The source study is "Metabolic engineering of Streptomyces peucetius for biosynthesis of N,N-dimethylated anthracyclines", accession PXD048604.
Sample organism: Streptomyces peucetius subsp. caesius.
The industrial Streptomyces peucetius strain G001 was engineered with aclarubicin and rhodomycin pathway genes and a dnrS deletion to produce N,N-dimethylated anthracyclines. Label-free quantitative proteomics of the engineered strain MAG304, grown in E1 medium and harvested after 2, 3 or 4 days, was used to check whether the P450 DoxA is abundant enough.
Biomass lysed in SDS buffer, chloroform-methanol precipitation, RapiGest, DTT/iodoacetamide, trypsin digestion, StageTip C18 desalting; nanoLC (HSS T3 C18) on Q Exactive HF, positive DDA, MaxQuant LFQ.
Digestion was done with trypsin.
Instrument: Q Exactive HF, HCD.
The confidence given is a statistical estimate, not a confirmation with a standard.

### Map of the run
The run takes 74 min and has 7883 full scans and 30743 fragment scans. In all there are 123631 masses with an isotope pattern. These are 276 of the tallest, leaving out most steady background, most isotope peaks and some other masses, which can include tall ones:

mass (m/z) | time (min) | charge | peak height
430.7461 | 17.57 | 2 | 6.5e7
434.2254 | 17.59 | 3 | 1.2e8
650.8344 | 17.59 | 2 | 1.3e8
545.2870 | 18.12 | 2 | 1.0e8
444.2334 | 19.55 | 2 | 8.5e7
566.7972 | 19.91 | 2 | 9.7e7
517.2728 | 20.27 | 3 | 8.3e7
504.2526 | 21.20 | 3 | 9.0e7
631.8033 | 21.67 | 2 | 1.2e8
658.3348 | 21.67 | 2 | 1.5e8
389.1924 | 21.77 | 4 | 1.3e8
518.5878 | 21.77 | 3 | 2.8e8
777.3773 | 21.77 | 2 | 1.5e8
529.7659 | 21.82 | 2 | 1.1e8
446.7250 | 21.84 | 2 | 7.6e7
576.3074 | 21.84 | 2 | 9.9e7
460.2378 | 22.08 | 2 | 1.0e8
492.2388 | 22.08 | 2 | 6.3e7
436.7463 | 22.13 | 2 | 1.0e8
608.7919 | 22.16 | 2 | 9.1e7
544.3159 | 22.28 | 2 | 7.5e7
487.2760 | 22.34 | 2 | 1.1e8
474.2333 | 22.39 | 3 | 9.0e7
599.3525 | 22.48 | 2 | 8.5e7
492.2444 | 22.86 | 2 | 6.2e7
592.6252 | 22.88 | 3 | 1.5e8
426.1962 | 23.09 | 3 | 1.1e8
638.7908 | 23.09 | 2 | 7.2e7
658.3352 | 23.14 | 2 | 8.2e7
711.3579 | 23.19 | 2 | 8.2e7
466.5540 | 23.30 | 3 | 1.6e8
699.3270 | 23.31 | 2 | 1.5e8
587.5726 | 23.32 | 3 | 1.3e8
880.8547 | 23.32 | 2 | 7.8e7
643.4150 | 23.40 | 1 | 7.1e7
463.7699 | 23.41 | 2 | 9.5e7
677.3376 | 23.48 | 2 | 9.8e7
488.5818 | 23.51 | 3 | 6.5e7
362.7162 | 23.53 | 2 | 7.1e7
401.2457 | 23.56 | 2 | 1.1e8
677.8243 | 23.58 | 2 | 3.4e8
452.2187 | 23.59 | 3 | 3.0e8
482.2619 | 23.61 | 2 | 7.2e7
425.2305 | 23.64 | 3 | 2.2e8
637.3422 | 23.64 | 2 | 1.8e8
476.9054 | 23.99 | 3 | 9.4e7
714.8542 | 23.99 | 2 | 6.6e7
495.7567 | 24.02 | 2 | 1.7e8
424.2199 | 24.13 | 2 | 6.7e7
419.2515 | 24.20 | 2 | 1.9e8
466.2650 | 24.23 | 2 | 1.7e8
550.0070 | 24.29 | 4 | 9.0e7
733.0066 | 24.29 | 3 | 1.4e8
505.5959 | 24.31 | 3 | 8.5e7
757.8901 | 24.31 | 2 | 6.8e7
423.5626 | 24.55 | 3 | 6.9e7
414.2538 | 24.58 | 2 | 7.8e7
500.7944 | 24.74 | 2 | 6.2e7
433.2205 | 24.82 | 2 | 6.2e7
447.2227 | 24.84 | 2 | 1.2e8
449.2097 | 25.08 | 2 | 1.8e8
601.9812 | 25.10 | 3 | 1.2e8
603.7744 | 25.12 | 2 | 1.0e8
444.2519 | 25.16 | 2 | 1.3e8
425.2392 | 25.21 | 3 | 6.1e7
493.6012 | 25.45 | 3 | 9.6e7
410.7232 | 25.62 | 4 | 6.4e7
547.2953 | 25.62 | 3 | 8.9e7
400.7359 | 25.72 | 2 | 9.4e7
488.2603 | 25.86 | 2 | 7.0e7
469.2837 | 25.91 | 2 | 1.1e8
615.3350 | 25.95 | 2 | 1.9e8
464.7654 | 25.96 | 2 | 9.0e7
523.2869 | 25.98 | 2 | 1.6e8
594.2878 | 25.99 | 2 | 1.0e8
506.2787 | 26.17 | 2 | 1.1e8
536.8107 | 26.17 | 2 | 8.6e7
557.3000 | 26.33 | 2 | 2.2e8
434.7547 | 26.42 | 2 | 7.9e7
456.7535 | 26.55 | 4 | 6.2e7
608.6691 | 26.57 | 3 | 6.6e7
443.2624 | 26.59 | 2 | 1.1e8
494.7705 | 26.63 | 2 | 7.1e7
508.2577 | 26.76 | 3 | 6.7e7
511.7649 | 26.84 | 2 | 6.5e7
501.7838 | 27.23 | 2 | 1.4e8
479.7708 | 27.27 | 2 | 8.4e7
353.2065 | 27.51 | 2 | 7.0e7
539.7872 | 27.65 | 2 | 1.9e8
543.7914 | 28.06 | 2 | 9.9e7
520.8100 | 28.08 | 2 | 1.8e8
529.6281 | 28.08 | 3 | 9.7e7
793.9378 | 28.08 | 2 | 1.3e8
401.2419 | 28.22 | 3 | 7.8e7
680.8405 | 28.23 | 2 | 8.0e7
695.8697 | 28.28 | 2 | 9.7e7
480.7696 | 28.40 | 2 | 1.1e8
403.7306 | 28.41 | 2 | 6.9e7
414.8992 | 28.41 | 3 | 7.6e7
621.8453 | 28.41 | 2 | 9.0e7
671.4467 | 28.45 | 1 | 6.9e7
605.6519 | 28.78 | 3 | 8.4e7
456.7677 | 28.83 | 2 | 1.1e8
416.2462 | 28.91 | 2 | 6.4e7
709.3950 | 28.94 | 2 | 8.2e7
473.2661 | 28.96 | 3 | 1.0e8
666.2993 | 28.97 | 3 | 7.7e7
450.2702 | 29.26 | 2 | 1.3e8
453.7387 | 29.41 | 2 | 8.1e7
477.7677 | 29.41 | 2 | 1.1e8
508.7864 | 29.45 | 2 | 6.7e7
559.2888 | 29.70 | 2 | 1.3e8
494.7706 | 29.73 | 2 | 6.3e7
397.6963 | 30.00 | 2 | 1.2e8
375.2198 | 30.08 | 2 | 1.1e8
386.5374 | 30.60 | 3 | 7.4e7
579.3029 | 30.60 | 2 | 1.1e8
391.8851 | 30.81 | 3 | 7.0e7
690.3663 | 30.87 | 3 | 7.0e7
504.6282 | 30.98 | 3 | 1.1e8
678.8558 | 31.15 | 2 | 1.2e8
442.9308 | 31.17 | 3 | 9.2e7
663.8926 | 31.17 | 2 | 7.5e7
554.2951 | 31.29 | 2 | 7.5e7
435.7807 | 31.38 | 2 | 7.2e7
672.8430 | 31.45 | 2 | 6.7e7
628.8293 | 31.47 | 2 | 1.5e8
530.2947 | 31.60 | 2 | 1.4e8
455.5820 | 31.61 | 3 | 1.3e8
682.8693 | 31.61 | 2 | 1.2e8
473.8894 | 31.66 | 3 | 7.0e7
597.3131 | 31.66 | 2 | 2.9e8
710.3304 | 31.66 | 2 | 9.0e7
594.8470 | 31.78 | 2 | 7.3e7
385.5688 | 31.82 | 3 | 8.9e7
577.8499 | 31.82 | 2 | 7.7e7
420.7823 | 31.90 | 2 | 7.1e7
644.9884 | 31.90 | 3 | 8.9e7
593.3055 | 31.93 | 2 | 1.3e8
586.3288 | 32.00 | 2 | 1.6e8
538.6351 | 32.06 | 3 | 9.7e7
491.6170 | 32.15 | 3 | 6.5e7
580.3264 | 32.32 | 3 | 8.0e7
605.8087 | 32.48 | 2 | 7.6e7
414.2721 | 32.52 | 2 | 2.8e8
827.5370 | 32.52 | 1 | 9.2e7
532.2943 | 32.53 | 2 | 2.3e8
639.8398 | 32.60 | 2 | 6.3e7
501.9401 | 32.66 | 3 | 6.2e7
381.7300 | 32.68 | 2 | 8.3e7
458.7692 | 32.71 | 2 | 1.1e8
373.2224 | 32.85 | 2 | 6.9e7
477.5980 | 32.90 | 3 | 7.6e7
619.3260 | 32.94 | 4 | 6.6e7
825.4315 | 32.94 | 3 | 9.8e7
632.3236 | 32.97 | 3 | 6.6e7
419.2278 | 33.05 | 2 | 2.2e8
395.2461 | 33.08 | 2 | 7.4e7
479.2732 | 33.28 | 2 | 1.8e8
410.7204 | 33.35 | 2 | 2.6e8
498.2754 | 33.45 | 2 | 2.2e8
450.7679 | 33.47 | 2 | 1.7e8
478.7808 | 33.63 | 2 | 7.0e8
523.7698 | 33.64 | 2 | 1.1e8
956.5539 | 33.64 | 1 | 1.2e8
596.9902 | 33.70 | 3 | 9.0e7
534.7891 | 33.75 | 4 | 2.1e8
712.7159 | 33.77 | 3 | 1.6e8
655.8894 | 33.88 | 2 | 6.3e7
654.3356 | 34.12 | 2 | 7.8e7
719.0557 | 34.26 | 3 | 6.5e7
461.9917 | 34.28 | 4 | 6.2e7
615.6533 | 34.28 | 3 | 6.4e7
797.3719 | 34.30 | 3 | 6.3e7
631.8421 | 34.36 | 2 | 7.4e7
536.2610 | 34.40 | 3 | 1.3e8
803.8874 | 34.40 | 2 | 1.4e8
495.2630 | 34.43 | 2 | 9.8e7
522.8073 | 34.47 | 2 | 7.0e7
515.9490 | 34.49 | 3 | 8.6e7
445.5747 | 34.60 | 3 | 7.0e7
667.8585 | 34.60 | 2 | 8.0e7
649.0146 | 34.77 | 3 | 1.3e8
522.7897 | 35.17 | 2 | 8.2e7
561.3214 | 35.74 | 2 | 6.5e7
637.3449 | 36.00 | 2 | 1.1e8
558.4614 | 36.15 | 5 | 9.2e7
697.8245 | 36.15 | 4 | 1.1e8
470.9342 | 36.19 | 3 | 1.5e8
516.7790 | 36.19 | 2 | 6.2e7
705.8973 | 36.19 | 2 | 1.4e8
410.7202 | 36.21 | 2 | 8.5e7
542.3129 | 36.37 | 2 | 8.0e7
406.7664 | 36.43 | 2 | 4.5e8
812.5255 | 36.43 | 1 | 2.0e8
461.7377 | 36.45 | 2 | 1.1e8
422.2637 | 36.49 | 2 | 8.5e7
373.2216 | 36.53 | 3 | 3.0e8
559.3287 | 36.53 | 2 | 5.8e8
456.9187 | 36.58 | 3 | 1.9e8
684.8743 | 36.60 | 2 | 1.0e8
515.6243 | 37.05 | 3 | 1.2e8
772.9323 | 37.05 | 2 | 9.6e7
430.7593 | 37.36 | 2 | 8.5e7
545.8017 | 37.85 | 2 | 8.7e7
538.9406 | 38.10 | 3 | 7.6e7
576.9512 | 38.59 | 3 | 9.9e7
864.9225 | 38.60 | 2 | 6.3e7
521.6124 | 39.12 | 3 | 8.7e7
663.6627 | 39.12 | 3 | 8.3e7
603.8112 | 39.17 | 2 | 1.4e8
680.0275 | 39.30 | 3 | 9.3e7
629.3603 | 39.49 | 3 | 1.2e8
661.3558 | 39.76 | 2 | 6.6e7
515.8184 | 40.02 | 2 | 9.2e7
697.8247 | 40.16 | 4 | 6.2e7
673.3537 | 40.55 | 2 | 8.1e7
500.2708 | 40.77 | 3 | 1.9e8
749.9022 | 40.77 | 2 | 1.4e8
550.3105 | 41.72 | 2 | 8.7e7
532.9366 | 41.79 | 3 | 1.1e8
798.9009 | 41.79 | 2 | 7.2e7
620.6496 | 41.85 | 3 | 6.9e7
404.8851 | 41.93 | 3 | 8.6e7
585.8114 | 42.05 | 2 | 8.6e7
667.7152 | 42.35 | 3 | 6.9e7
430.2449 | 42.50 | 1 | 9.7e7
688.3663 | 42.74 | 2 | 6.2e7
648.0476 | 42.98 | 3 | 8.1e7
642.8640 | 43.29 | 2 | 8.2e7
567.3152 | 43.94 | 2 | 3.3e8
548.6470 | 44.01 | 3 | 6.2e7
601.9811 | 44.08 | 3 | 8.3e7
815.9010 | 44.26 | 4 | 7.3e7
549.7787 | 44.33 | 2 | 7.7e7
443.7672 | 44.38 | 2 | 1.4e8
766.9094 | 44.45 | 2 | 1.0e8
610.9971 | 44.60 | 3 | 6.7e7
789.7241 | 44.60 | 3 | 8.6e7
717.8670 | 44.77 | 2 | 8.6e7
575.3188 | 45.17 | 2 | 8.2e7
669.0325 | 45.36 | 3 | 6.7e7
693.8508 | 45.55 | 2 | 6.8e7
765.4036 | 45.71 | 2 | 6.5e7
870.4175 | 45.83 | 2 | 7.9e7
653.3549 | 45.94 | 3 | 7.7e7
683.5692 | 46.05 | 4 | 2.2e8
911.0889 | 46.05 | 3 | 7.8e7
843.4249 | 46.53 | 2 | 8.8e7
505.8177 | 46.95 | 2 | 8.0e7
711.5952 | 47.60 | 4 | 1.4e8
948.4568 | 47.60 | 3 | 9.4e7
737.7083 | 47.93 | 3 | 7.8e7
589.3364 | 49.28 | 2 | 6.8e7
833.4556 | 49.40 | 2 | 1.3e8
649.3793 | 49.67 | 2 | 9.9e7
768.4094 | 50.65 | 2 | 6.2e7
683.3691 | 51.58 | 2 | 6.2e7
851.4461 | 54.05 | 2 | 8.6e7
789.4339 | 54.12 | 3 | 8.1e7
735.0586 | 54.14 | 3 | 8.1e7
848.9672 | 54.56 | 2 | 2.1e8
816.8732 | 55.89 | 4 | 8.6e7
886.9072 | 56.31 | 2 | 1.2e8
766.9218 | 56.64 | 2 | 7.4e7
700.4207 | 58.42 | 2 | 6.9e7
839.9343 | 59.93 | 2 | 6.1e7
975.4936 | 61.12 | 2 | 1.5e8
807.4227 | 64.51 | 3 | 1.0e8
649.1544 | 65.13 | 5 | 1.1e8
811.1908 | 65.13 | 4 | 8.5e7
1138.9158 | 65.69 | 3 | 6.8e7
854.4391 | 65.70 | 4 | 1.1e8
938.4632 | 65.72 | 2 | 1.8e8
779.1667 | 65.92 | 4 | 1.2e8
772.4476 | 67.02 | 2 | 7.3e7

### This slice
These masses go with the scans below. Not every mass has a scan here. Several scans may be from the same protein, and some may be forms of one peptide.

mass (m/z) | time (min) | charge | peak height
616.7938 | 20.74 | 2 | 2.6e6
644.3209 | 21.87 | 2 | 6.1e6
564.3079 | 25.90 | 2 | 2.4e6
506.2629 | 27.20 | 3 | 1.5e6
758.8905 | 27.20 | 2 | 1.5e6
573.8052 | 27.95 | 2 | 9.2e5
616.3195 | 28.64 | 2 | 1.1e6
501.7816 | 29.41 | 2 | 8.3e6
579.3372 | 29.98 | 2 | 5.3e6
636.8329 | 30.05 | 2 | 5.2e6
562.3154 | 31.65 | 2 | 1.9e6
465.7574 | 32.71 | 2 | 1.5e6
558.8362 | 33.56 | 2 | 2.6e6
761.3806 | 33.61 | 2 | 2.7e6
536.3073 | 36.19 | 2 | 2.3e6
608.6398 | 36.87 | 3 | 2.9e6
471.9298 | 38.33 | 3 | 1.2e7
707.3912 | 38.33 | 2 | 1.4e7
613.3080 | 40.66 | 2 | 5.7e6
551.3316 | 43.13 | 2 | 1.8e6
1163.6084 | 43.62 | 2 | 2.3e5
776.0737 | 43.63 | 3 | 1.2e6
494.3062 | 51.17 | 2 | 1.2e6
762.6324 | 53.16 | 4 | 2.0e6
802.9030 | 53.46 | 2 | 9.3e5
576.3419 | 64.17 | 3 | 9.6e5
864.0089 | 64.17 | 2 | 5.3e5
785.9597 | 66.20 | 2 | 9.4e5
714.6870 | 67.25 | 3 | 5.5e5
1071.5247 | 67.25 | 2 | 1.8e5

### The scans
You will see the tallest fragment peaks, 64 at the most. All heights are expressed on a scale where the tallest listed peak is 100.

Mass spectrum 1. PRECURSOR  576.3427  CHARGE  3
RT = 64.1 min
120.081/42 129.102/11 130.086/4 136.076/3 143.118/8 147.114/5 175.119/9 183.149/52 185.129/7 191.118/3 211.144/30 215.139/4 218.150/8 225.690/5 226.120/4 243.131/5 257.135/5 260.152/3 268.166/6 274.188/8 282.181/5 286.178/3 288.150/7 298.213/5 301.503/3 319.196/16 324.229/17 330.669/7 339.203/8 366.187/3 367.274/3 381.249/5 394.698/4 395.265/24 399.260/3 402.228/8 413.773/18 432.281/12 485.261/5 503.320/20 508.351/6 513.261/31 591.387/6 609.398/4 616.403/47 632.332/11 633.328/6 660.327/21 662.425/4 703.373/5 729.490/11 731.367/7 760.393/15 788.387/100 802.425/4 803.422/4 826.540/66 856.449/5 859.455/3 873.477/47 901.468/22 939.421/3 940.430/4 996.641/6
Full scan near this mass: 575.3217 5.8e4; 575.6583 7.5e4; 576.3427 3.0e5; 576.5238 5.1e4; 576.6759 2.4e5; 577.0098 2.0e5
Leading candidate: RMPQFAGLPIIALTAK
Match confidence: 0.99
Close rivals: none
Protein: histidine kinase (OGH68_27195, A0ABY6IFS0)
Annotation: 120.081 is imm F; 129.102 is y1-18; 130.086 is y1-17; 147.114 is y1; 183.149 is internal-LP-28; 185.129 is internal-IA; 211.144 is internal-LP; 215.139 is internal-LT; 218.150 is y2; 226.120 is internal-PQ; 257.135 is b4^2; 260.152 is a2; 268.166 is internal-GLP; 286.178 is internal-ALT; 288.150 is b2; 298.213 is internal-IIA; 319.196 is y3; 324.229 is internal-LPI; 330.669 is b5^2; 339.203 is internal-AGLP; 366.187 is b6^2; 381.249 is internal-GLPI; 394.698 is b7^2; 395.265 is internal-PIIA; 399.260 is internal-IALT; 413.773 is y8^2; 432.281 is y4; 503.320 is y5; 508.351 is internal-PIIAL; 513.261 is b4; 609.398 is internal-PIIALT; 616.403 is y6; 632.332 is a5; 660.327 is b5; 703.373 is a6; 729.490 is y7; 731.367 is b6; 760.393 is a7; 788.387 is b7; 826.540 is y8; 873.477 is a8; 901.468 is b8; 996.641 is y10

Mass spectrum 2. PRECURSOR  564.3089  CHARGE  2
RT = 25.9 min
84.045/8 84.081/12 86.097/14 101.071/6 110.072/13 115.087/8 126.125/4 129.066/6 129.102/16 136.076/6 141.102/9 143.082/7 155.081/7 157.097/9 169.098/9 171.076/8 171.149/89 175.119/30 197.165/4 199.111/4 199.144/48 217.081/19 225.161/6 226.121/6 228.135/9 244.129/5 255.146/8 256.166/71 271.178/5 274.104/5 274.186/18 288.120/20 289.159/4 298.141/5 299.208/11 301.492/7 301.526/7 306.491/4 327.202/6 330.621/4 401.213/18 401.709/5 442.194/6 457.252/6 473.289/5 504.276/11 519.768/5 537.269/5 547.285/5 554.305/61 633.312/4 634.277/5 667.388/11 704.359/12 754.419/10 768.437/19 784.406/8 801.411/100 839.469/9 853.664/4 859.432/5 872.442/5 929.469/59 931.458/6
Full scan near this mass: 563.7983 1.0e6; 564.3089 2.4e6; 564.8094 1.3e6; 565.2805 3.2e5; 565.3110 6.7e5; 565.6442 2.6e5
Leading candidate: VVGAPAETEVR
Match confidence: 0.99
Close rivals: none
Protein: PBS lyase (OGH68_08030, A0ABY6I376)
Annotation: 84.045 is imm E-18; 101.071 is internal-GA-28; 129.066 is internal-GA; 129.102 is internal-VG-28; 141.102 is internal-AP-28; 157.097 is internal-VG; 169.098 is internal-AP; 171.149 is a2; 175.119 is y1; 199.144 is b2; 226.121 is internal-GAP; 228.135 is internal-VGA; 256.166 is b3; 274.186 is y2; 298.141 is internal-PAE; 299.208 is a4; 327.202 is b4; 401.213 is y7^2; 504.276 is y4; 633.312 is y5; 704.359 is y6; 801.411 is y7; 872.442 is y8; 929.469 is y9
Another precursor seems to contribute: TDAATLPGQPR/2 at m/z 563.80, with 217.081 is b2; 288.120 is b3; 457.252 is y4; 554.305 is y5; 667.388 is y6; 768.437 is y7; 839.469 is y8

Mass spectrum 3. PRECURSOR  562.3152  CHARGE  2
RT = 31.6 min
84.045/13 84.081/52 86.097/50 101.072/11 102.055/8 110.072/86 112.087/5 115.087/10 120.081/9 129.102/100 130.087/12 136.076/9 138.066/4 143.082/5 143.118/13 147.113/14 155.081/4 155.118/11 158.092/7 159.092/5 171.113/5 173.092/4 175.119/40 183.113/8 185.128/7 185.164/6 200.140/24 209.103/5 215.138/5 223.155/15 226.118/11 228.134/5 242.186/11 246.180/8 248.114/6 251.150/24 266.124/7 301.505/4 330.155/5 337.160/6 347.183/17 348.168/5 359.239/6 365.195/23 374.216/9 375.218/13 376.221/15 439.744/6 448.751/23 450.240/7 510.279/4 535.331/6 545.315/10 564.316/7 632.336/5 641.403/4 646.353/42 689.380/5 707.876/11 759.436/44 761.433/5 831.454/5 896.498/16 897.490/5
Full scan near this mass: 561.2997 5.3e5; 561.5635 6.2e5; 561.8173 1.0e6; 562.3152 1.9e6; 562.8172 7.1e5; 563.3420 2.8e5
Leading candidate: NLHLTGEIAR
Match confidence: 0.50
Close rivals: NLHLTGELAR 0.50
Protein: histidine kinase (OGH68_27195, A0ABY6IFS0)
Annotation for the first candidate: 84.045 is imm E-18; 86.097 is imm L/I; 102.055 is imm E; 110.072 is imm H; 112.087 is imm R-17; 158.092 is y1-17; 175.119 is y1; 185.128 is internal-IA; 200.140 is a2; 215.138 is internal-LT; 223.155 is internal-LH-28; 228.134 is b2; 251.150 is internal-LH; 347.183 is b3-18; 348.168 is b3-17; 359.239 is y3; 365.195 is b3; 439.744 is b8^2; 448.751 is y8^2; 646.353 is y6; 759.436 is y7; 896.498 is y8

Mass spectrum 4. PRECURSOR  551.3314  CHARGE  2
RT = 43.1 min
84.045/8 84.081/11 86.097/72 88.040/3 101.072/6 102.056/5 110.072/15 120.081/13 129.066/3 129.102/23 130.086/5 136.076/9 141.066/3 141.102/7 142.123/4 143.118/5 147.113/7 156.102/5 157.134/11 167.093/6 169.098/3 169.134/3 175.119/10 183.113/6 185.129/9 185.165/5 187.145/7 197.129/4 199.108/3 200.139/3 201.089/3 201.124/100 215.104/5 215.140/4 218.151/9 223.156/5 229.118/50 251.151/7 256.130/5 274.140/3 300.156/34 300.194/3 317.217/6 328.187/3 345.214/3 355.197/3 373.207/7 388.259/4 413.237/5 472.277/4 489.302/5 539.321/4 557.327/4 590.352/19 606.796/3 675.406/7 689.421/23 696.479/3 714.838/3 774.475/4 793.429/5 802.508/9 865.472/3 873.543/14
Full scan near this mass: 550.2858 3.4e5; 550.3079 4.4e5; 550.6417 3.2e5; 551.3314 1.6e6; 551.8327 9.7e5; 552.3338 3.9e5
Leading candidate: DIALVTTAVAK
Match confidence: 0.99
Close rivals: none
Protein: histidine kinase (OGH68_27195, A0ABY6IFS0)
Annotation: 84.081 is imm K-17; 86.097 is imm L/I; 88.040 is a1; 129.102 is y1-18; 130.086 is y1-17; 147.113 is y1; 157.134 is internal-IA-28; 185.129 is internal-IA; 200.139 is y2-18; 201.124 is a2; 218.151 is y2; 229.118 is b2; 256.130 is internal-TTA-18; 274.140 is internal-TTA; 300.156 is b3; 300.194 is y3-17; 317.217 is y3; 345.214 is y7^2; 373.207 is internal-VTTA; 388.259 is y4; 413.237 is b4; 472.277 is y5-17; 489.302 is y5; 590.352 is y6; 689.421 is y7; 802.508 is y8; 873.543 is y9

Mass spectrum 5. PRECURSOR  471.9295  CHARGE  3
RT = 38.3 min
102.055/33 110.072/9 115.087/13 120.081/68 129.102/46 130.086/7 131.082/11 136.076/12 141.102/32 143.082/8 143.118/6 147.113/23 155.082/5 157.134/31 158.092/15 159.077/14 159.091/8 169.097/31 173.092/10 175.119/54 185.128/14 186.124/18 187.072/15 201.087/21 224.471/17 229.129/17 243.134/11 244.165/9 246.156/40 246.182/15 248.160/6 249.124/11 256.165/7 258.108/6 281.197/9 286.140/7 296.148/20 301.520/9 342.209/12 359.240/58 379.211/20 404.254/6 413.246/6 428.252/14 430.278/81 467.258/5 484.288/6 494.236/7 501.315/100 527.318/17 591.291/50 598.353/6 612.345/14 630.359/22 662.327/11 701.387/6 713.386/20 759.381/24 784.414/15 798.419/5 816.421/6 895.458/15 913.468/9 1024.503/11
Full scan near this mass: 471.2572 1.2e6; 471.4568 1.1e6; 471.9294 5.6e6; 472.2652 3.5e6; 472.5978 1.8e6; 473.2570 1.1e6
Leading candidate: GKLEVADAEAALAR
Match confidence: 0.99
Close rivals: none
Annotation: 102.055 is imm E; 115.087 is internal-AA-28; 141.102 is b3-18^2; 143.082 is internal-AA; 157.134 is internal-AL-28; 158.092 is y1-17; 159.077 is internal-AD-28; 169.097 is b2-17; 173.092 is internal-AE-28; 175.119 is y1; 185.128 is internal-AL; 186.124 is b2; 187.072 is internal-AD; 201.087 is internal-AE; 229.129 is y2-17; 243.134 is internal-LE; 246.156 is y2; 256.165 is internal-AAL; 258.108 is internal-ADA; 281.197 is b3-18; 286.140 is internal-VAD; 359.240 is y3; 413.246 is y4-17; 428.252 is b4; 430.278 is y4; 484.288 is y5-17; 501.315 is y5; 527.318 is b5; 598.353 is b6; 612.345 is y6-18; 630.359 is y6; 713.386 is b7; 784.414 is b8; 816.421 is y8; 895.458 is b9-18; 913.468 is b9

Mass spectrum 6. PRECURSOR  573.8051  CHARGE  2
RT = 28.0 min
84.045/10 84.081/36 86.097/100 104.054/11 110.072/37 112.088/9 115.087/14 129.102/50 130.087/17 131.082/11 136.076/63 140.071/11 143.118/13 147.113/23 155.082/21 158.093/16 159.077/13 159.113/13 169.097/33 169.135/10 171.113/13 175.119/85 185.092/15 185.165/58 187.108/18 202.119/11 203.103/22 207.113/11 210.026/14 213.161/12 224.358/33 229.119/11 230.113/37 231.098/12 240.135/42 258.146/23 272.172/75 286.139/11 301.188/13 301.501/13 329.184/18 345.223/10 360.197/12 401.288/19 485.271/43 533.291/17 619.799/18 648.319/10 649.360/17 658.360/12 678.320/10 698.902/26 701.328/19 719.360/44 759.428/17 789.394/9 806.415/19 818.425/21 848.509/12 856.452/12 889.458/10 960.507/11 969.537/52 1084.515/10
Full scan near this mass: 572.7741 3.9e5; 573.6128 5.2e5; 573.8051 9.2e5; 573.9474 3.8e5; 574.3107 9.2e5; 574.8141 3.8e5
Leading candidate: VSAAVAN[Deamidated]GDLTK
Match confidence: 0.98
Close rivals: none
Protein: histidine kinase (OGH68_27195, A0ABY6IFS0)
Annotation: 84.081 is imm K-17; 86.097 is imm L/I; 129.102 is y1-18; 130.087 is y1-17; 147.113 is y1; 159.113 is a2; 169.097 is b2-18; 187.108 is b2; 230.113 is internal-SAA; 240.135 is b3-18; 258.146 is b3; 286.139 is internal-VAN[Deamidated]; 301.188 is a4; 329.184 is b4; 533.291 is y5; 648.319 is y6; 719.360 is y7; 818.425 is y8; 889.458 is y9; 960.507 is y10

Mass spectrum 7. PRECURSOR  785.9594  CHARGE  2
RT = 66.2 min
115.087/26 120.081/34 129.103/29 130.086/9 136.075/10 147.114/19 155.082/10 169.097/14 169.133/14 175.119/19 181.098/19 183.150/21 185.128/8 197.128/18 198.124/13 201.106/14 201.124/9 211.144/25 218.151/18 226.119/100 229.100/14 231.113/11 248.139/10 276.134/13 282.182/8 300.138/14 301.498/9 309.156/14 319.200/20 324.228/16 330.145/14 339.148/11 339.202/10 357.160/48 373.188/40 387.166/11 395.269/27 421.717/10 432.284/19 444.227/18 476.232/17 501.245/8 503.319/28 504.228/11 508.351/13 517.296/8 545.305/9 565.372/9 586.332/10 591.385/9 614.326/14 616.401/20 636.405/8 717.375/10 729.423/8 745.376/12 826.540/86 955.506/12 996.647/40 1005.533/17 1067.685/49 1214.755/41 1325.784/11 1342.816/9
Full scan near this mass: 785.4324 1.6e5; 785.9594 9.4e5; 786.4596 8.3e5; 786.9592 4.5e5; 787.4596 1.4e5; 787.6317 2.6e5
Relative to scan 1, this peptide measures about 156.10 Da lighter. Shared peaks include scan 1's y1, y2, y3, y4, y5, y6, y8 and y10. Shifted by that mass: scan 1's b4 to 357.160 (b3 here), b5 to 504.228 (b4 here), b8 to 745.376 (b7 here).
Leading candidate: MPQFAGLPIIALTAK
Match confidence: 0.99
Close rivals: none
Protein: histidine kinase (OGH68_27195, A0ABY6IFS0)
Annotation: 120.081 is imm F; 129.103 is y1-18; 130.086 is y1-17; 147.114 is y1; 183.150 is internal-LP-28; 185.128 is internal-IA; 198.124 is internal-PQ-28; 201.106 is a2; 201.124 is y2-17; 211.144 is internal-LP; 218.151 is y2; 226.119 is internal-PQ; 229.100 is b2; 248.139 is internal-QF-28; 276.134 is internal-QF; 319.200 is y3; 324.228 is internal-LPI; 339.148 is b3-18; 339.202 is internal-AGLP; 357.160 is b3; 373.188 is internal-PQF; 395.269 is internal-PIIA; 432.284 is y4; 444.227 is internal-PQFA; 476.232 is a4; 501.245 is internal-PQFAG; 503.319 is y5; 504.228 is b4; 508.351 is internal-PIIAL; 614.326 is internal-PQFAGL; 616.401 is y6; 717.375 is a7; 745.376 is b7; 826.540 is y8; 955.506 is b9; 996.647 is y10; 1067.685 is y11; 1214.755 is y12; 1325.784 is y13-17; 1342.816 is y13

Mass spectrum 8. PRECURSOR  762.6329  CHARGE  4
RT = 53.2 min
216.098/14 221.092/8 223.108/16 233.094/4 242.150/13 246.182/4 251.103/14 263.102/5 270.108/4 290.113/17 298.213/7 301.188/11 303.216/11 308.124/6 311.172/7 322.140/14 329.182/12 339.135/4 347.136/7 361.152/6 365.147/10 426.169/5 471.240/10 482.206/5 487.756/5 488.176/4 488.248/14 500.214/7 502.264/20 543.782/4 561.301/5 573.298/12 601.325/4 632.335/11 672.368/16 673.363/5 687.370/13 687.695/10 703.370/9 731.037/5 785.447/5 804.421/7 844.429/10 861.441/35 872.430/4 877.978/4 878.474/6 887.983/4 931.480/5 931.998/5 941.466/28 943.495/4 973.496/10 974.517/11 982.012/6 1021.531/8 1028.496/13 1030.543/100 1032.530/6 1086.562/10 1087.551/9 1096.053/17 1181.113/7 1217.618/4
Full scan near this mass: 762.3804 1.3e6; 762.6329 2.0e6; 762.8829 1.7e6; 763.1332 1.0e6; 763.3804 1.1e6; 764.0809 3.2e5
Leading candidate: GSYGYSAGLMPTSFRPGETLIGTAAEEKR at M+1
Match confidence: 0.99
Close rivals: none
Protein: histidine kinase (OGH68_27195, A0ABY6IFS0)
Annotation: 216.098 is internal-SAG; 221.092 is internal-YG; 223.108 is internal-SY-28; 233.094 is internal-SY-18; 242.150 is internal-AGL; 251.103 is internal-SY; 290.113 is b3-18; 303.216 is y2; 308.124 is b3; 322.140 is internal-YSA; 329.182 is internal-SAGL; 347.136 is b4-18; 365.147 is b4; 561.301 is y4; 632.335 is y5; 687.370 is y19^3; 703.370 is y6; 731.037 is y20^3; 804.421 is y7; 844.429 is y8-17; 861.441 is y8; 887.983 is y16^2; 931.480 is y17^2; 973.496 is y18-17^2; 974.517 is y9; 982.012 is y18^2; 1021.531 is y19-18^2; 1028.496 is b20-17^2; 1030.543 is y19^2; 1087.551 is y20-17^2; 1096.053 is y20^2; 1181.113 is y22^2

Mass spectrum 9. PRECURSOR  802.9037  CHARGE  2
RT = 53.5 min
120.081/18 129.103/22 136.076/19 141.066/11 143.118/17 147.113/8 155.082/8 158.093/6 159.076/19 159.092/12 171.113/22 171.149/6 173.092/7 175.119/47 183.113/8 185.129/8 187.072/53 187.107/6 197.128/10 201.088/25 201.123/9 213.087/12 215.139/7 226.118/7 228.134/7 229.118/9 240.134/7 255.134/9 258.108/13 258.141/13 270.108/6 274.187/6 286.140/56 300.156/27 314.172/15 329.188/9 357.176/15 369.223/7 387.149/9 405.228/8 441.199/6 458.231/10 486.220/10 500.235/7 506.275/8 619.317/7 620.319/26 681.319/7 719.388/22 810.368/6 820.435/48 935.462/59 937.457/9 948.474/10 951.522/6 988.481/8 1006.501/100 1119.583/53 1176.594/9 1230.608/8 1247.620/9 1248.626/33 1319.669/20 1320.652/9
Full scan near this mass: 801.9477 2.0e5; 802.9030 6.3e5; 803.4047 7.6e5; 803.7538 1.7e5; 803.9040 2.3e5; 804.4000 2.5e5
Leading candidate: GEVAELADTVNTMVR
Match confidence: 0.99
Close rivals: none
Protein: histidine kinase (OGH68_27195, A0ABY6IFS0)
Annotation: 143.118 is internal-VA-28; 158.093 is y1-17; 159.076 is a2; 171.113 is internal-VA; 173.092 is internal-AE-28; 175.119 is y1; 183.113 is internal-TV-18; 185.129 is internal-LA; 187.072 is b2; 201.088 is internal-AE; 201.123 is internal-TV; 229.118 is internal-EV; 274.187 is y2; 286.140 is b3; 300.156 is internal-EVA; 314.172 is internal-AEL; 357.176 is b4; 405.228 is y3; 486.220 is b5; 506.275 is y4; 620.319 is y5; 719.388 is y6; 820.435 is y7; 935.462 is y8; 988.481 is y9-18; 1006.501 is y9; 1119.583 is y10; 1230.608 is y11-18; 1248.626 is y11; 1319.669 is y12

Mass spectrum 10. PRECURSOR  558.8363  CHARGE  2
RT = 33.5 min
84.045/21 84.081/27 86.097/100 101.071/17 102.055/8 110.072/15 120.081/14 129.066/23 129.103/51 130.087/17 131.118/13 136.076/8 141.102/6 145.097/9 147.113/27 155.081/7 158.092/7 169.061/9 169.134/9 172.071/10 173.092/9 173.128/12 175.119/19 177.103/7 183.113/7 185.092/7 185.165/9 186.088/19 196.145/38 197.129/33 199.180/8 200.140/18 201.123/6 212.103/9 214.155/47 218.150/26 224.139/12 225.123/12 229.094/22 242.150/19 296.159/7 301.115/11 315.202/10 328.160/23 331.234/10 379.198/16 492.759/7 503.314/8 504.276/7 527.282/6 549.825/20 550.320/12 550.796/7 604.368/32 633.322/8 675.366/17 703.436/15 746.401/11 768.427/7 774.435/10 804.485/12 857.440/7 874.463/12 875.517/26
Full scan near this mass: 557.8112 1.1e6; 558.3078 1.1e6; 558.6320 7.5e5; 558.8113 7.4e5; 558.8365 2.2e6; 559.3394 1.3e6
Leading candidate: QIATVTTAIAK
Match confidence: 0.99
Close rivals: none
Protein: histidine kinase (OGH68_27195, A0ABY6IFS0)
Annotation: 84.045 is imm Q-17; 84.081 is imm K-17; 86.097 is imm L/I; 101.071 is a1; 129.103 is y1-18; 130.087 is y1-17; 145.097 is internal-AT-28; 147.113 is y1; 155.081 is internal-AT-18; 173.092 is internal-AT; 200.140 is y2-18; 201.123 is y2-17; 214.155 is a2; 218.150 is y2; 224.139 is b2-18; 225.123 is b2-17; 242.150 is b2; 296.159 is b3-17; 331.234 is y3; 503.314 is y5; 549.825 is precursor-18^2; 550.320 is precursor-17^2; 604.368 is y6; 703.436 is y7; 768.427 is b8-18; 804.485 is y8; 875.517 is y9

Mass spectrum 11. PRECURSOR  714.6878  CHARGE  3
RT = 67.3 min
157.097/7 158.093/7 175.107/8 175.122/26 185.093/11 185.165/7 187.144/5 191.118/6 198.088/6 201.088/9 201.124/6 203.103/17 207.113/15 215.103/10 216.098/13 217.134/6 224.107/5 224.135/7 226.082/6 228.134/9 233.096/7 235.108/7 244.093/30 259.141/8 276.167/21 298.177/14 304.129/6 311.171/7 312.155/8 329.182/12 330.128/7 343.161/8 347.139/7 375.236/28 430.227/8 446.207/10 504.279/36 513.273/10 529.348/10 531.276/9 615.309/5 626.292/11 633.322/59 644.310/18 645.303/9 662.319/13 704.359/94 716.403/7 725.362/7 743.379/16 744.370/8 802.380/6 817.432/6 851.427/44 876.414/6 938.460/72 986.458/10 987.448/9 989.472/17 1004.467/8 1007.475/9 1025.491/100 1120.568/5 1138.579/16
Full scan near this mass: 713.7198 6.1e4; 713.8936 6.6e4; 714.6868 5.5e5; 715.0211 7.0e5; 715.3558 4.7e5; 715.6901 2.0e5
Leading candidate: TTINTMVDQLSSFAEEVTR
Match confidence: 0.99
Close rivals: none
Protein: histidine kinase (OGH68_27195, A0ABY6IFS0)
Annotation: 158.093 is y1-17; 175.107 is a2; 175.122 is y1; 185.093 is b2-18; 198.088 is internal-NT-18; 201.088 is internal-AE; 201.124 is internal-LS; 203.103 is b2; 207.113 is internal-SF-28; 215.103 is internal-VD; 216.098 is internal-NT; 228.134 is internal-IN; 233.096 is internal-TM; 235.108 is internal-SF; 244.093 is internal-DQ; 259.141 is y2-17; 276.167 is y2; 298.177 is b3-18; 311.171 is internal-TIN-18; 329.182 is internal-TIN; 330.128 is internal-AEE; 343.161 is internal-VDQ; 347.139 is internal-NTM; 375.236 is y3; 430.227 is b4; 446.207 is internal-NTMV; 504.279 is y4; 513.273 is b5-18; 531.276 is b5; 615.309 is y5-18; 633.322 is y5; 644.310 is b6-18; 662.319 is b6; 704.359 is y6; 743.379 is b7-18; 851.427 is y7; 876.414 is b8; 938.460 is y8; 986.458 is b9-18; 987.448 is b9-17; 1004.467 is b9; 1007.475 is y9-18; 1025.491 is y9; 1120.568 is y10-18; 1138.579 is y10

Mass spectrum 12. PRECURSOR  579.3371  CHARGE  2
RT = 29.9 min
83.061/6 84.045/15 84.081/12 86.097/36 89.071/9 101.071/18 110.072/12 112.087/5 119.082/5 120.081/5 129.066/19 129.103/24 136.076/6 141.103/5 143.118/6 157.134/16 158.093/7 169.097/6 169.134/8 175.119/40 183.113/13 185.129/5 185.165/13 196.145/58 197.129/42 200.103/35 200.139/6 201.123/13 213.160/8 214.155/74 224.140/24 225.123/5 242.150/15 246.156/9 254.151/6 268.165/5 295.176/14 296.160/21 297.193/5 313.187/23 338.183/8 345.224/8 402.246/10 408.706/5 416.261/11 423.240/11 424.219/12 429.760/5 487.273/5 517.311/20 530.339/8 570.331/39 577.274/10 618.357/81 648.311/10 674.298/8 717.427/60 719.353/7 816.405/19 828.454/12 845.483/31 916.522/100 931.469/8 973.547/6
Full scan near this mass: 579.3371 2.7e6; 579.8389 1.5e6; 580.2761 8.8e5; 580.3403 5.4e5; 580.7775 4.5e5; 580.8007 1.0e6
Leading candidate: QIAQVTTAVAR
Match confidence: 0.99
Close rivals: none
Protein: histidine kinase (OGH68_27195, A0ABY6IFS0)
Annotation: 84.045 is imm Q-17; 86.097 is imm L/I; 101.071 is a1; 112.087 is imm R-17; 157.134 is internal-IA-28; 158.093 is y1-17; 175.119 is y1; 183.113 is internal-VT-18; 185.129 is internal-IA; 200.103 is internal-AQ; 201.123 is internal-VT; 214.155 is a2; 224.140 is b2-18; 225.123 is b2-17; 242.150 is b2; 246.156 is y2; 295.176 is b3-18; 296.160 is b3-17; 313.187 is b3; 345.224 is y3; 416.261 is y4; 423.240 is y8^2; 424.219 is b4-17; 517.311 is y5; 570.331 is precursor-18^2; 618.357 is y6; 717.427 is y7; 828.454 is y8-17; 845.483 is y8; 916.522 is y9

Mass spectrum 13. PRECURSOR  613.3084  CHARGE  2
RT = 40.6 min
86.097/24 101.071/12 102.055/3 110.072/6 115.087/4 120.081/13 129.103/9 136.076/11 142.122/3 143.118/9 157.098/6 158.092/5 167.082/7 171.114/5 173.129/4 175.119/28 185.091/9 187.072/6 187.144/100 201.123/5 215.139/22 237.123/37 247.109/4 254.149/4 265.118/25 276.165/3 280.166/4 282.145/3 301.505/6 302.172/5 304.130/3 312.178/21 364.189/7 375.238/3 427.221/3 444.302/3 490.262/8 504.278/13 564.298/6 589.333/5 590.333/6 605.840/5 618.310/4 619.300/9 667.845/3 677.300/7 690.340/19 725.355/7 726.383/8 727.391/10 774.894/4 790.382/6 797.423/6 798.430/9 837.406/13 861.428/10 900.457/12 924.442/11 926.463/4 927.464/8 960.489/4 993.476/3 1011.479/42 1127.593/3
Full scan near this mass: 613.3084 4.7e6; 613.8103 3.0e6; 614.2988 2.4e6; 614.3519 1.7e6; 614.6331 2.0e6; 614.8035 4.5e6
Leading candidate: TLSSFADEVTR
Match confidence: 0.99
Close rivals: none
Protein: histidine kinase (OGH68_27195, A0ABY6IFS0)
Annotation: 86.097 is imm L/I; 102.055 is imm E; 120.081 is imm F; 158.092 is y1-17; 173.129 is internal-LS-28; 175.119 is y1; 187.072 is internal-AD; 187.144 is a2; 201.123 is internal-LS; 215.139 is b2; 276.165 is y2; 302.172 is b3; 375.238 is y3; 504.278 is y4; 619.300 is y5; 690.340 is y6; 837.406 is y7; 924.442 is y8; 993.476 is y9-18; 1011.479 is y9

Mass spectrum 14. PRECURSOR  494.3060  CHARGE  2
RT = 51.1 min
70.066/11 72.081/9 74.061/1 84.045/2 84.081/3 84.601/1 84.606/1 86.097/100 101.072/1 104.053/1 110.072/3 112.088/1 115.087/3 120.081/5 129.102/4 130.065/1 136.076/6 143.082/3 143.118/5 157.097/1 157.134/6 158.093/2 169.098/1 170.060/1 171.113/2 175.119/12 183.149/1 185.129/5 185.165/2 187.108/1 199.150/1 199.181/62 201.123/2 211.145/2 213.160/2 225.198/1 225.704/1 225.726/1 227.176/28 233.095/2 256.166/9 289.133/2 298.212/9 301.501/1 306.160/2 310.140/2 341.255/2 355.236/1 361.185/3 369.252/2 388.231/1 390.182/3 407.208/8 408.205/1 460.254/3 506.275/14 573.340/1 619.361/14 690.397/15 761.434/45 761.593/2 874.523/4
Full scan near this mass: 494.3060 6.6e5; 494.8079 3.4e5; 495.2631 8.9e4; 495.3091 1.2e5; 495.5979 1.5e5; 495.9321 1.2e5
Leading candidate: LLAALVTMR
Match confidence: 0.99
Close rivals: none
Protein: histidine kinase (OGH68_27195, A0ABY6IFS0)
Annotation: 72.081 is imm V; 74.061 is imm T; 86.097 is imm L/I; 104.053 is imm M; 112.088 is imm R-17; 115.087 is internal-AA-28; 143.082 is internal-AA; 157.134 is internal-LA-28; 158.093 is y1-17; 175.119 is y1; 185.129 is internal-LA; 185.165 is internal-LV-28; 199.181 is a2; 201.123 is internal-VT; 213.160 is internal-LV; 227.176 is b2; 233.095 is internal-TM; 256.166 is internal-LAA; 289.133 is y2-17; 298.212 is b3; 306.160 is y2; 341.255 is a4; 355.236 is internal-AALV; 369.252 is b4; 390.182 is y3-17; 407.208 is y3; 506.275 is y4; 619.361 is y5; 690.397 is y6; 761.434 is y7; 874.523 is y8

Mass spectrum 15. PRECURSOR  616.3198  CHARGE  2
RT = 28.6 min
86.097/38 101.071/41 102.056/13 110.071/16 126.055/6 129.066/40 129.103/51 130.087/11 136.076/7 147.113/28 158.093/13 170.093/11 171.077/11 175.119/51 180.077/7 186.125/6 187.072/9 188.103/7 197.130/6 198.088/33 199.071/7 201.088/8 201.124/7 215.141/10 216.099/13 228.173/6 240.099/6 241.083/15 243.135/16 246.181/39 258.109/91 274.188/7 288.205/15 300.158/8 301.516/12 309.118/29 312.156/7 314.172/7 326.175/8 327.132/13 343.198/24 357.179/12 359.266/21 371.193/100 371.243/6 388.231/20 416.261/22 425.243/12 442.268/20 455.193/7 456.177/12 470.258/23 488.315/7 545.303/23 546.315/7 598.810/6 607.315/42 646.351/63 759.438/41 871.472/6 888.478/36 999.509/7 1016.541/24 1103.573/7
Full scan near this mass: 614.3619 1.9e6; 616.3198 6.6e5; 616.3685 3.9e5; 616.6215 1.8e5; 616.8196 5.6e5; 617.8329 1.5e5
Leading candidate: QSQELTEQLR
Match confidence: 0.99
Close rivals: none
Protein: histidine kinase (OGH68_27195, A0ABY6IFS0)
Annotation: 86.097 is imm L/I; 101.071 is a1; 102.056 is imm E; 158.093 is y1-17; 175.119 is y1; 188.103 is a2; 197.130 is internal-LT-18; 198.088 is b2-18; 199.071 is b2-17; 215.141 is internal-LT; 216.099 is b2; 240.099 is internal-QE-18; 243.135 is internal-EL; 258.109 is internal-QE; 288.205 is y2; 327.132 is b3-17; 371.193 is internal-QEL; 416.261 is y3; 455.193 is b4-18; 456.177 is b4-17; 545.303 is y4; 607.315 is precursor-18^2; 646.351 is y5; 759.438 is y6; 888.478 is y7; 999.509 is y8-17; 1016.541 is y8; 1103.573 is y9

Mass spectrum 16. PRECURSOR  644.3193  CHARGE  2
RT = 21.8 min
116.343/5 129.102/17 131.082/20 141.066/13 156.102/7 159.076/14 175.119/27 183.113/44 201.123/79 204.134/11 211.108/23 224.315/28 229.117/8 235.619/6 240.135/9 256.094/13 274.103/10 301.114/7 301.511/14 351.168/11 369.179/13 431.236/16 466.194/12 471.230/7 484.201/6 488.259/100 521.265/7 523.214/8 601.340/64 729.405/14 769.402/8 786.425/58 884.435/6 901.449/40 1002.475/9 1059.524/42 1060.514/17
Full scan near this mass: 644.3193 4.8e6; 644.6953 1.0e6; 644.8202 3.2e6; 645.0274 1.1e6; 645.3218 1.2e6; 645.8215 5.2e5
Leading candidate: EVGTDGQLGGQAR
Match confidence: 0.99
Close rivals: none
Protein: histidine kinase (OGH68_27195, A0ABY6IFS0)
Annotation: 131.082 is internal-GT-28; 141.066 is internal-GT-18; 159.076 is internal-GT; 175.119 is y1; 201.123 is a2; 211.108 is b2-18; 229.117 is b2; 256.094 is internal-GTD-18; 274.103 is internal-GTD; 301.114 is internal-DGQ; 369.179 is b4-18; 431.236 is y4; 471.230 is y5-17; 484.201 is b5-18; 488.259 is y5; 521.265 is y11-18^2; 601.340 is y6; 729.405 is y7; 769.402 is y8-17; 786.425 is y8; 901.449 is y9; 1059.524 is y11

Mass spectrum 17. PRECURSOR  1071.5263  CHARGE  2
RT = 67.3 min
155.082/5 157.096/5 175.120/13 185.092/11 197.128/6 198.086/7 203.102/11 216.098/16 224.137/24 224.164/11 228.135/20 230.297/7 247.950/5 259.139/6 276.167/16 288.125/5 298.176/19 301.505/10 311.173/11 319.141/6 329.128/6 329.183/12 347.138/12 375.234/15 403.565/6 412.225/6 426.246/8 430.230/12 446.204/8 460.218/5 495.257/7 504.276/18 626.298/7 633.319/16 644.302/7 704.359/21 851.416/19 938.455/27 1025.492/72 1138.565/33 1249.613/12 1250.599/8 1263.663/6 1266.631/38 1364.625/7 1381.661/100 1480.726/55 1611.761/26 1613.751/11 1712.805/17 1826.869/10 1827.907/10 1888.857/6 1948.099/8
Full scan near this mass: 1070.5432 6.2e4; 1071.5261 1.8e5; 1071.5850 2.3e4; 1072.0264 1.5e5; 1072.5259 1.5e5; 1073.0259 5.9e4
Same neutral mass as scan 11, at another charge and at about the same time. Shared peaks include that scan's y3, y4, y5, y6, y7, y8, y9 and y10.
Leading candidate: TTINTMVDQLSSFAEEVTR
Match confidence: 0.99
Close rivals: none
Protein: histidine kinase (OGH68_27195, A0ABY6IFS0)
Annotation: 175.120 is y1; 185.092 is b2-18; 198.086 is internal-NT-18; 203.102 is b2; 216.098 is internal-NT; 228.135 is internal-IN; 259.139 is y2-17; 276.167 is y2; 298.176 is b3-18; 311.173 is internal-TIN-18; 329.128 is internal-NTM-18; 329.183 is internal-TIN; 347.138 is internal-NTM; 375.234 is y3; 412.225 is b4-18; 430.230 is b4; 446.204 is internal-NTMV; 504.276 is y4; 633.319 is y5; 644.302 is b6-18; 704.359 is y6; 851.416 is y7; 938.455 is y8; 1025.492 is y9; 1138.565 is y10; 1249.613 is y11-17; 1266.631 is y11; 1364.625 is y12-17; 1381.661 is y12; 1480.726 is y13; 1611.761 is y14; 1712.805 is y15; 1826.869 is y16

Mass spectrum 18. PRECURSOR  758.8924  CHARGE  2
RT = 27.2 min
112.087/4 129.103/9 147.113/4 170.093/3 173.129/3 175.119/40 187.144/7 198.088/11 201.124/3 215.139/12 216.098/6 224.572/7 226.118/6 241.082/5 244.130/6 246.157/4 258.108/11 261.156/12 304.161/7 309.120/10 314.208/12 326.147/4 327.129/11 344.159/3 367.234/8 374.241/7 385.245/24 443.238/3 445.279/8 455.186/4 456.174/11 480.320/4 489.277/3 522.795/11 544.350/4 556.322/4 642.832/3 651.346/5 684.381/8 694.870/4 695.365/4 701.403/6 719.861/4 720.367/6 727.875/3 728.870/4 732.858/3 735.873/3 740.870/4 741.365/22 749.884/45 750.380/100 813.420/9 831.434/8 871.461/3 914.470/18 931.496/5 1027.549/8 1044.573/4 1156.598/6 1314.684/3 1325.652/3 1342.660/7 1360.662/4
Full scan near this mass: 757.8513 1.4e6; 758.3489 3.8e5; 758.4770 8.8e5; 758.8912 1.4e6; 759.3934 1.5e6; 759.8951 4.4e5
Against scan 15, this peptide measures about 285.15 Da heavier. Shared peaks include that scan's b2 and y1. Shifted by that mass: scan 15's y3 to 701.403 (y5 here), y5 to 931.496 (y7 here), y6 to 1044.573 (y8 here).
Leading candidate: QSQELTEQLRER
Match confidence: 0.99
Close rivals: none
Protein: histidine kinase (OGH68_27195, A0ABY6IFS0)
Annotation: 112.087 is imm R-17; 175.119 is y1; 187.144 is internal-LT-28; 198.088 is b2-18; 215.139 is internal-LT; 216.098 is b2; 258.108 is internal-QE; 304.161 is y2; 326.147 is b3-18; 327.129 is b3-17; 344.159 is b3; 443.238 is y3-17; 455.186 is b4-18; 456.174 is b4-17; 522.795 is y8^2; 556.322 is y4-17; 642.832 is y10-17^2; 651.346 is y10^2; 684.381 is y5-17; 701.403 is y5; 749.884 is precursor-18^2; 750.380 is precursor-17^2; 813.420 is y6-17; 914.470 is y7-17; 931.496 is y7; 1027.549 is y8-17; 1044.573 is y8; 1156.598 is y9-17; 1342.660 is b11

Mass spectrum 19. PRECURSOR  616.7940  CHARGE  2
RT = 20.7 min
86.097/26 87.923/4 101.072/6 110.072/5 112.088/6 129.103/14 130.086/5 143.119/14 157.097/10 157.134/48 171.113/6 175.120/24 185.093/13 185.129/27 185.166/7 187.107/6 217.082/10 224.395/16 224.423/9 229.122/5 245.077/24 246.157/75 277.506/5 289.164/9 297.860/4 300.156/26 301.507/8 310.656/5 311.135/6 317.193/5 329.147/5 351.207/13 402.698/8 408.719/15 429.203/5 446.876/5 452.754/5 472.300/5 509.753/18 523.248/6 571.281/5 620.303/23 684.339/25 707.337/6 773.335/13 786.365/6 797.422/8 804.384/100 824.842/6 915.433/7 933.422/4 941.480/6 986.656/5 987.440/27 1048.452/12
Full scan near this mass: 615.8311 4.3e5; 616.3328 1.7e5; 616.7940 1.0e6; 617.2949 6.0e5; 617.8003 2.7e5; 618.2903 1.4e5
Leading candidate: ALDEPSPSSSSR
Match confidence: 0.99
Close rivals: none
Annotation: 86.097 is imm L/I; 112.088 is imm R-17; 157.097 is internal-PS-28; 157.134 is a2; 175.120 is y1; 185.093 is internal-PS; 185.129 is b2; 217.082 is internal-DE-28; 245.077 is internal-DE; 300.156 is b3; 310.656 is y6^2; 402.698 is y8^2; 429.203 is b4; 523.248 is y5; 620.303 is y6; 707.337 is y7; 786.365 is y8-18; 804.384 is y8; 915.433 is y9-18; 933.422 is y9; 1048.452 is y10

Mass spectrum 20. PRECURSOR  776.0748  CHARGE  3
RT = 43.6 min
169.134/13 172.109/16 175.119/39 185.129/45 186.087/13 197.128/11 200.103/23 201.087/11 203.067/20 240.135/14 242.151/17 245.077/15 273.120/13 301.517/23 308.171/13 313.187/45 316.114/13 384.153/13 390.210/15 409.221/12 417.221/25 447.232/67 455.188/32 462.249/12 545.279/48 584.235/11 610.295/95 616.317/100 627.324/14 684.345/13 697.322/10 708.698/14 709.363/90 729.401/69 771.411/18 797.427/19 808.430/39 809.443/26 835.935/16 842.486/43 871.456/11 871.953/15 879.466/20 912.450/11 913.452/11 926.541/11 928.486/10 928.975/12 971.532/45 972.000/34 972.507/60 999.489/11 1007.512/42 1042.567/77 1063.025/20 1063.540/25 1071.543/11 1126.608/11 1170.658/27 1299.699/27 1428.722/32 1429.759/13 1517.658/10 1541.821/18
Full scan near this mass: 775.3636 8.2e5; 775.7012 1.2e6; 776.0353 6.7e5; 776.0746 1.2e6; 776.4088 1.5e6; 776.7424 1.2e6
Leading candidate: ALQASNAELEEKAELLAQQNR
Match confidence: 0.99
Close rivals: none
Protein: histidine kinase (OGH68_27195, A0ABY6IFS0)
Annotation: 172.109 is internal-QA-28; 175.119 is y1; 185.129 is b2; 186.087 is internal-NA; 200.103 is internal-QA; 201.087 is internal-AE; 242.151 is internal-LQ; 273.120 is internal-ASN; 313.187 is b3; 417.221 is y3; 545.279 is y4; 616.317 is y5; 729.401 is y6; 771.411 is y13^2; 835.935 is y14^2; 842.486 is y7; 871.456 is y15^2; 871.953 is y15^2 M+1; 928.486 is y16^2; 971.532 is y8; 972.000 is y17^2; 972.507 is y17^2 M+1; 1007.512 is y18^2; 1042.567 is y9; 1063.025 is y19-17^2; 1071.543 is y19^2; 1170.658 is y10; 1299.699 is y11; 1541.821 is y13
Another precursor seems to contribute: AVHTAFGLDSDSDEAVVYGGTGR/3 at m/z 775.37, with 308.171 is b3; 390.210 is y4; 409.221 is b4; 447.232 is y5; 610.295 is y6; 627.324 is b6; 684.345 is b7; 709.363 is y7; 797.427 is b8; 808.430 is y8; 879.466 is y9; 999.489 is b10

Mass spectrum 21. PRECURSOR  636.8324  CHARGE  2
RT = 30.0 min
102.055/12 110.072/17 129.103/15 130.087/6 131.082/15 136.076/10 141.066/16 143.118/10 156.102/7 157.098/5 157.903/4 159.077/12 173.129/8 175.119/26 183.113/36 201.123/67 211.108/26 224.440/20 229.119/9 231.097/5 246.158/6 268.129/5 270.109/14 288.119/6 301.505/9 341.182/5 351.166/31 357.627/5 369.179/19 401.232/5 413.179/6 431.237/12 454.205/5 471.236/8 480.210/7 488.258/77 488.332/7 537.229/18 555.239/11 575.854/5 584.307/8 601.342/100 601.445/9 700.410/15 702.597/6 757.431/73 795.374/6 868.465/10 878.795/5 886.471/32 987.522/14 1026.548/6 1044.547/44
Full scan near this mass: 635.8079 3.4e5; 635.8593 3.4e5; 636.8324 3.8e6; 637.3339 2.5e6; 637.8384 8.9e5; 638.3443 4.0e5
Leading candidate: EVGTEGVLGGQAR
Match confidence: 0.99
Close rivals: none
Protein: histidine kinase (OGH68_27195, A0ABY6IFS0)
Annotation: 102.055 is a1; 129.103 is internal-VG-28; 131.082 is internal-GT-28; 141.066 is internal-GT-18; 157.098 is internal-VG; 159.077 is internal-GT; 175.119 is y1; 201.123 is a2; 211.108 is b2-18; 229.119 is b2; 231.097 is internal-TE; 246.158 is y2; 268.129 is b3-18; 270.109 is internal-GTE-18; 288.119 is internal-GTE; 369.179 is b4-18; 431.237 is y4; 471.236 is y5-17; 488.258 is y5; 555.239 is b6-18; 601.342 is y6; 700.410 is y7; 757.431 is y8; 868.465 is y9-18; 886.471 is y9; 987.522 is y10; 1044.547 is y11

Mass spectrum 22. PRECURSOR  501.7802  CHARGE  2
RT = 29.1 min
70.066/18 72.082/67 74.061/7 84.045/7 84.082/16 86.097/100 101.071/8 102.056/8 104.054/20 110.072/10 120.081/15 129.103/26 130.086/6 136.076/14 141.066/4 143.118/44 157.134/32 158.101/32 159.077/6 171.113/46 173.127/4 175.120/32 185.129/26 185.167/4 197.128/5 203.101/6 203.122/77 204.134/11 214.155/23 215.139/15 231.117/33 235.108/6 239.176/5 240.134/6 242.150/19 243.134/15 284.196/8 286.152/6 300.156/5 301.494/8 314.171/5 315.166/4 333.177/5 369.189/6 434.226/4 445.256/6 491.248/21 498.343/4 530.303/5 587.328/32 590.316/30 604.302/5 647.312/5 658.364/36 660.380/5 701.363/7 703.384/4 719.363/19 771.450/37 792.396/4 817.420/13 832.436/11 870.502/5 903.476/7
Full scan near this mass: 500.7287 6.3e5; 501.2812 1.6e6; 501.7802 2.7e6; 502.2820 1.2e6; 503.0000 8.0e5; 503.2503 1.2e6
Leading candidate: VALEVGTEGK
Match confidence: 0.99
Close rivals: none
Protein: histidine kinase (OGH68_27195, A0ABY6IFS0)
Annotation: 72.082 is imm V; 74.061 is imm T; 84.045 is imm E-18; 84.082 is imm K-17; 86.097 is imm L/I; 102.056 is imm E; 129.103 is y1-18; 130.086 is y1-17; 143.118 is a2; 171.113 is b2; 204.134 is y2; 284.196 is b3; 314.171 is internal-ALE; 315.166 is y3-18; 333.177 is y3; 434.226 is y4; 491.248 is y5; 590.316 is y6; 719.363 is y7; 832.436 is y8; 903.476 is y9

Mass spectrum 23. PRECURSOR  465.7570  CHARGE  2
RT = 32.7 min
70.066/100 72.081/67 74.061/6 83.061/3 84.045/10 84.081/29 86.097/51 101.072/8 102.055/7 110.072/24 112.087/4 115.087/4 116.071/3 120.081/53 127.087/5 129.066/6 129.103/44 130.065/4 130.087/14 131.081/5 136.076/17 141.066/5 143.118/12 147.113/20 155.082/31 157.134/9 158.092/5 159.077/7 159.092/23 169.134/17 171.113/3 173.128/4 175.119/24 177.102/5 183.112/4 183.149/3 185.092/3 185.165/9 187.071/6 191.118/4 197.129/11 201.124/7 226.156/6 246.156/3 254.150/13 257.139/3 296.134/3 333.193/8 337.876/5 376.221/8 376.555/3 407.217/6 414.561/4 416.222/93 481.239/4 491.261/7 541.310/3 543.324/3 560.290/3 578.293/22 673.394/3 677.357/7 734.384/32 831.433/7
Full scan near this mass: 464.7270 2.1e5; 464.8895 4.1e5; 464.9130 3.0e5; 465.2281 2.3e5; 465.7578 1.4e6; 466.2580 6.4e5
Leading candidate: VPGVSGTWK
Match confidence: 0.99
Close rivals: none
Protein: histidine kinase (OGH68_27195, A0ABY6IFS0)
Annotation: 70.066 is imm P; 72.081 is imm V; 74.061 is imm T; 84.081 is imm K-17; 127.087 is internal-PG-28; 129.103 is y1-18; 130.087 is y1-17; 131.081 is internal-GT-28; 141.066 is internal-GT-18; 147.113 is y1; 155.082 is internal-PG; 159.077 is internal-GT; 159.092 is imm W; 169.134 is a2; 197.129 is b2; 226.156 is a3; 254.150 is b3; 333.193 is y2; 407.217 is y8-18^2; 416.222 is y8^2; 491.261 is y4; 578.293 is y5; 677.357 is y6; 734.384 is y7; 831.433 is y8

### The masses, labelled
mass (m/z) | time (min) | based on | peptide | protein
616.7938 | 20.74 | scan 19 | ALDEPSPSSSSR | -
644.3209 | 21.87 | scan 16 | EVGTDGQLGGQAR | histidine kinase (A0ABY6IFS0)
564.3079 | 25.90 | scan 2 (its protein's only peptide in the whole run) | VVGAPAETEVR | PBS lyase (A0ABY6I376) (rests on one peptide)
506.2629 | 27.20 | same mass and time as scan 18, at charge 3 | QSQELTEQLRER | histidine kinase (A0ABY6IFS0)
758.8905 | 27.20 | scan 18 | QSQELTEQLRER | histidine kinase (A0ABY6IFS0)
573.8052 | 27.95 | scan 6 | VSAAVAN[Deamidated]GDLTK | histidine kinase (A0ABY6IFS0)
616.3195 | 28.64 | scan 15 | QSQELTEQLR | histidine kinase (A0ABY6IFS0)
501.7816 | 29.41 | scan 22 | VALEVGTEGK | histidine kinase (A0ABY6IFS0)
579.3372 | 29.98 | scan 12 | QIAQVTTAVAR | histidine kinase (A0ABY6IFS0)
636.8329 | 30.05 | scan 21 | EVGTEGVLGGQAR | histidine kinase (A0ABY6IFS0)
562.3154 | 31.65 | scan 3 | NLHLTGEIAR (I or L uncertain) | histidine kinase (A0ABY6IFS0)
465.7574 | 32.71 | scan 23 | VPGVSGTWK | histidine kinase (A0ABY6IFS0)
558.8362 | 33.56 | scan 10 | QIATVTTAIAK | histidine kinase (A0ABY6IFS0)
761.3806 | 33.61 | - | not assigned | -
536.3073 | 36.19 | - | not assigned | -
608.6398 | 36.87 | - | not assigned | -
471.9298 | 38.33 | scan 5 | GKLEVADAEAALAR | -
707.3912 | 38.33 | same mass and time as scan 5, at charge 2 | GKLEVADAEAALAR | -
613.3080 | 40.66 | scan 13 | TLSSFADEVTR | histidine kinase (A0ABY6IFS0)
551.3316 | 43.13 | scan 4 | DIALVTTAVAK | histidine kinase (A0ABY6IFS0)
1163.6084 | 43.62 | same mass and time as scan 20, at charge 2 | ALQASNAELEEKAELLAQQNR | histidine kinase (A0ABY6IFS0)
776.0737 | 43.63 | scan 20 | ALQASNAELEEKAELLAQQNR | histidine kinase (A0ABY6IFS0)
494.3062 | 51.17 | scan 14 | LLAALVTMR | histidine kinase (A0ABY6IFS0)
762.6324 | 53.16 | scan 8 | GSYGYSAGLMPTSFRPGETLIGTAAEEKR at M+1 | histidine kinase (A0ABY6IFS0)
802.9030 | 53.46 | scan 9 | GEVAELADTVNTMVR | histidine kinase (A0ABY6IFS0)
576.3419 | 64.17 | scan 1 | RMPQFAGLPIIALTAK | histidine kinase (A0ABY6IFS0)
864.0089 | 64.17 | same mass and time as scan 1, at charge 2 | RMPQFAGLPIIALTAK | histidine kinase (A0ABY6IFS0)
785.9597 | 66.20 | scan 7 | MPQFAGLPIIALTAK | histidine kinase (A0ABY6IFS0)
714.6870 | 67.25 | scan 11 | TTINTMVDQLSSFAEEVTR | histidine kinase (A0ABY6IFS0)
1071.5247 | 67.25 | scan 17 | TTINTMVDQLSSFAEEVTR | histidine kinase (A0ABY6IFS0)

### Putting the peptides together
- Scans 1, 3, 4, 6, 7, 8, 9, 10, 11, 12, 13, 14, 15, 16, 17, 18, 20, 21, 22 and 23: 19 peptides of histidine kinase (OGH68_27195, A0ABY6IFS0). These scans cover residues 35-43, 73-82, 189-198, 232-242, 600-610, 836-848, 880-891, 899-924, 941-949, 968-978, 998-1016, 1020-1032, 1173-1201, 1283-1294, 1304-1324 and 1767-1782 of its 1820 residues.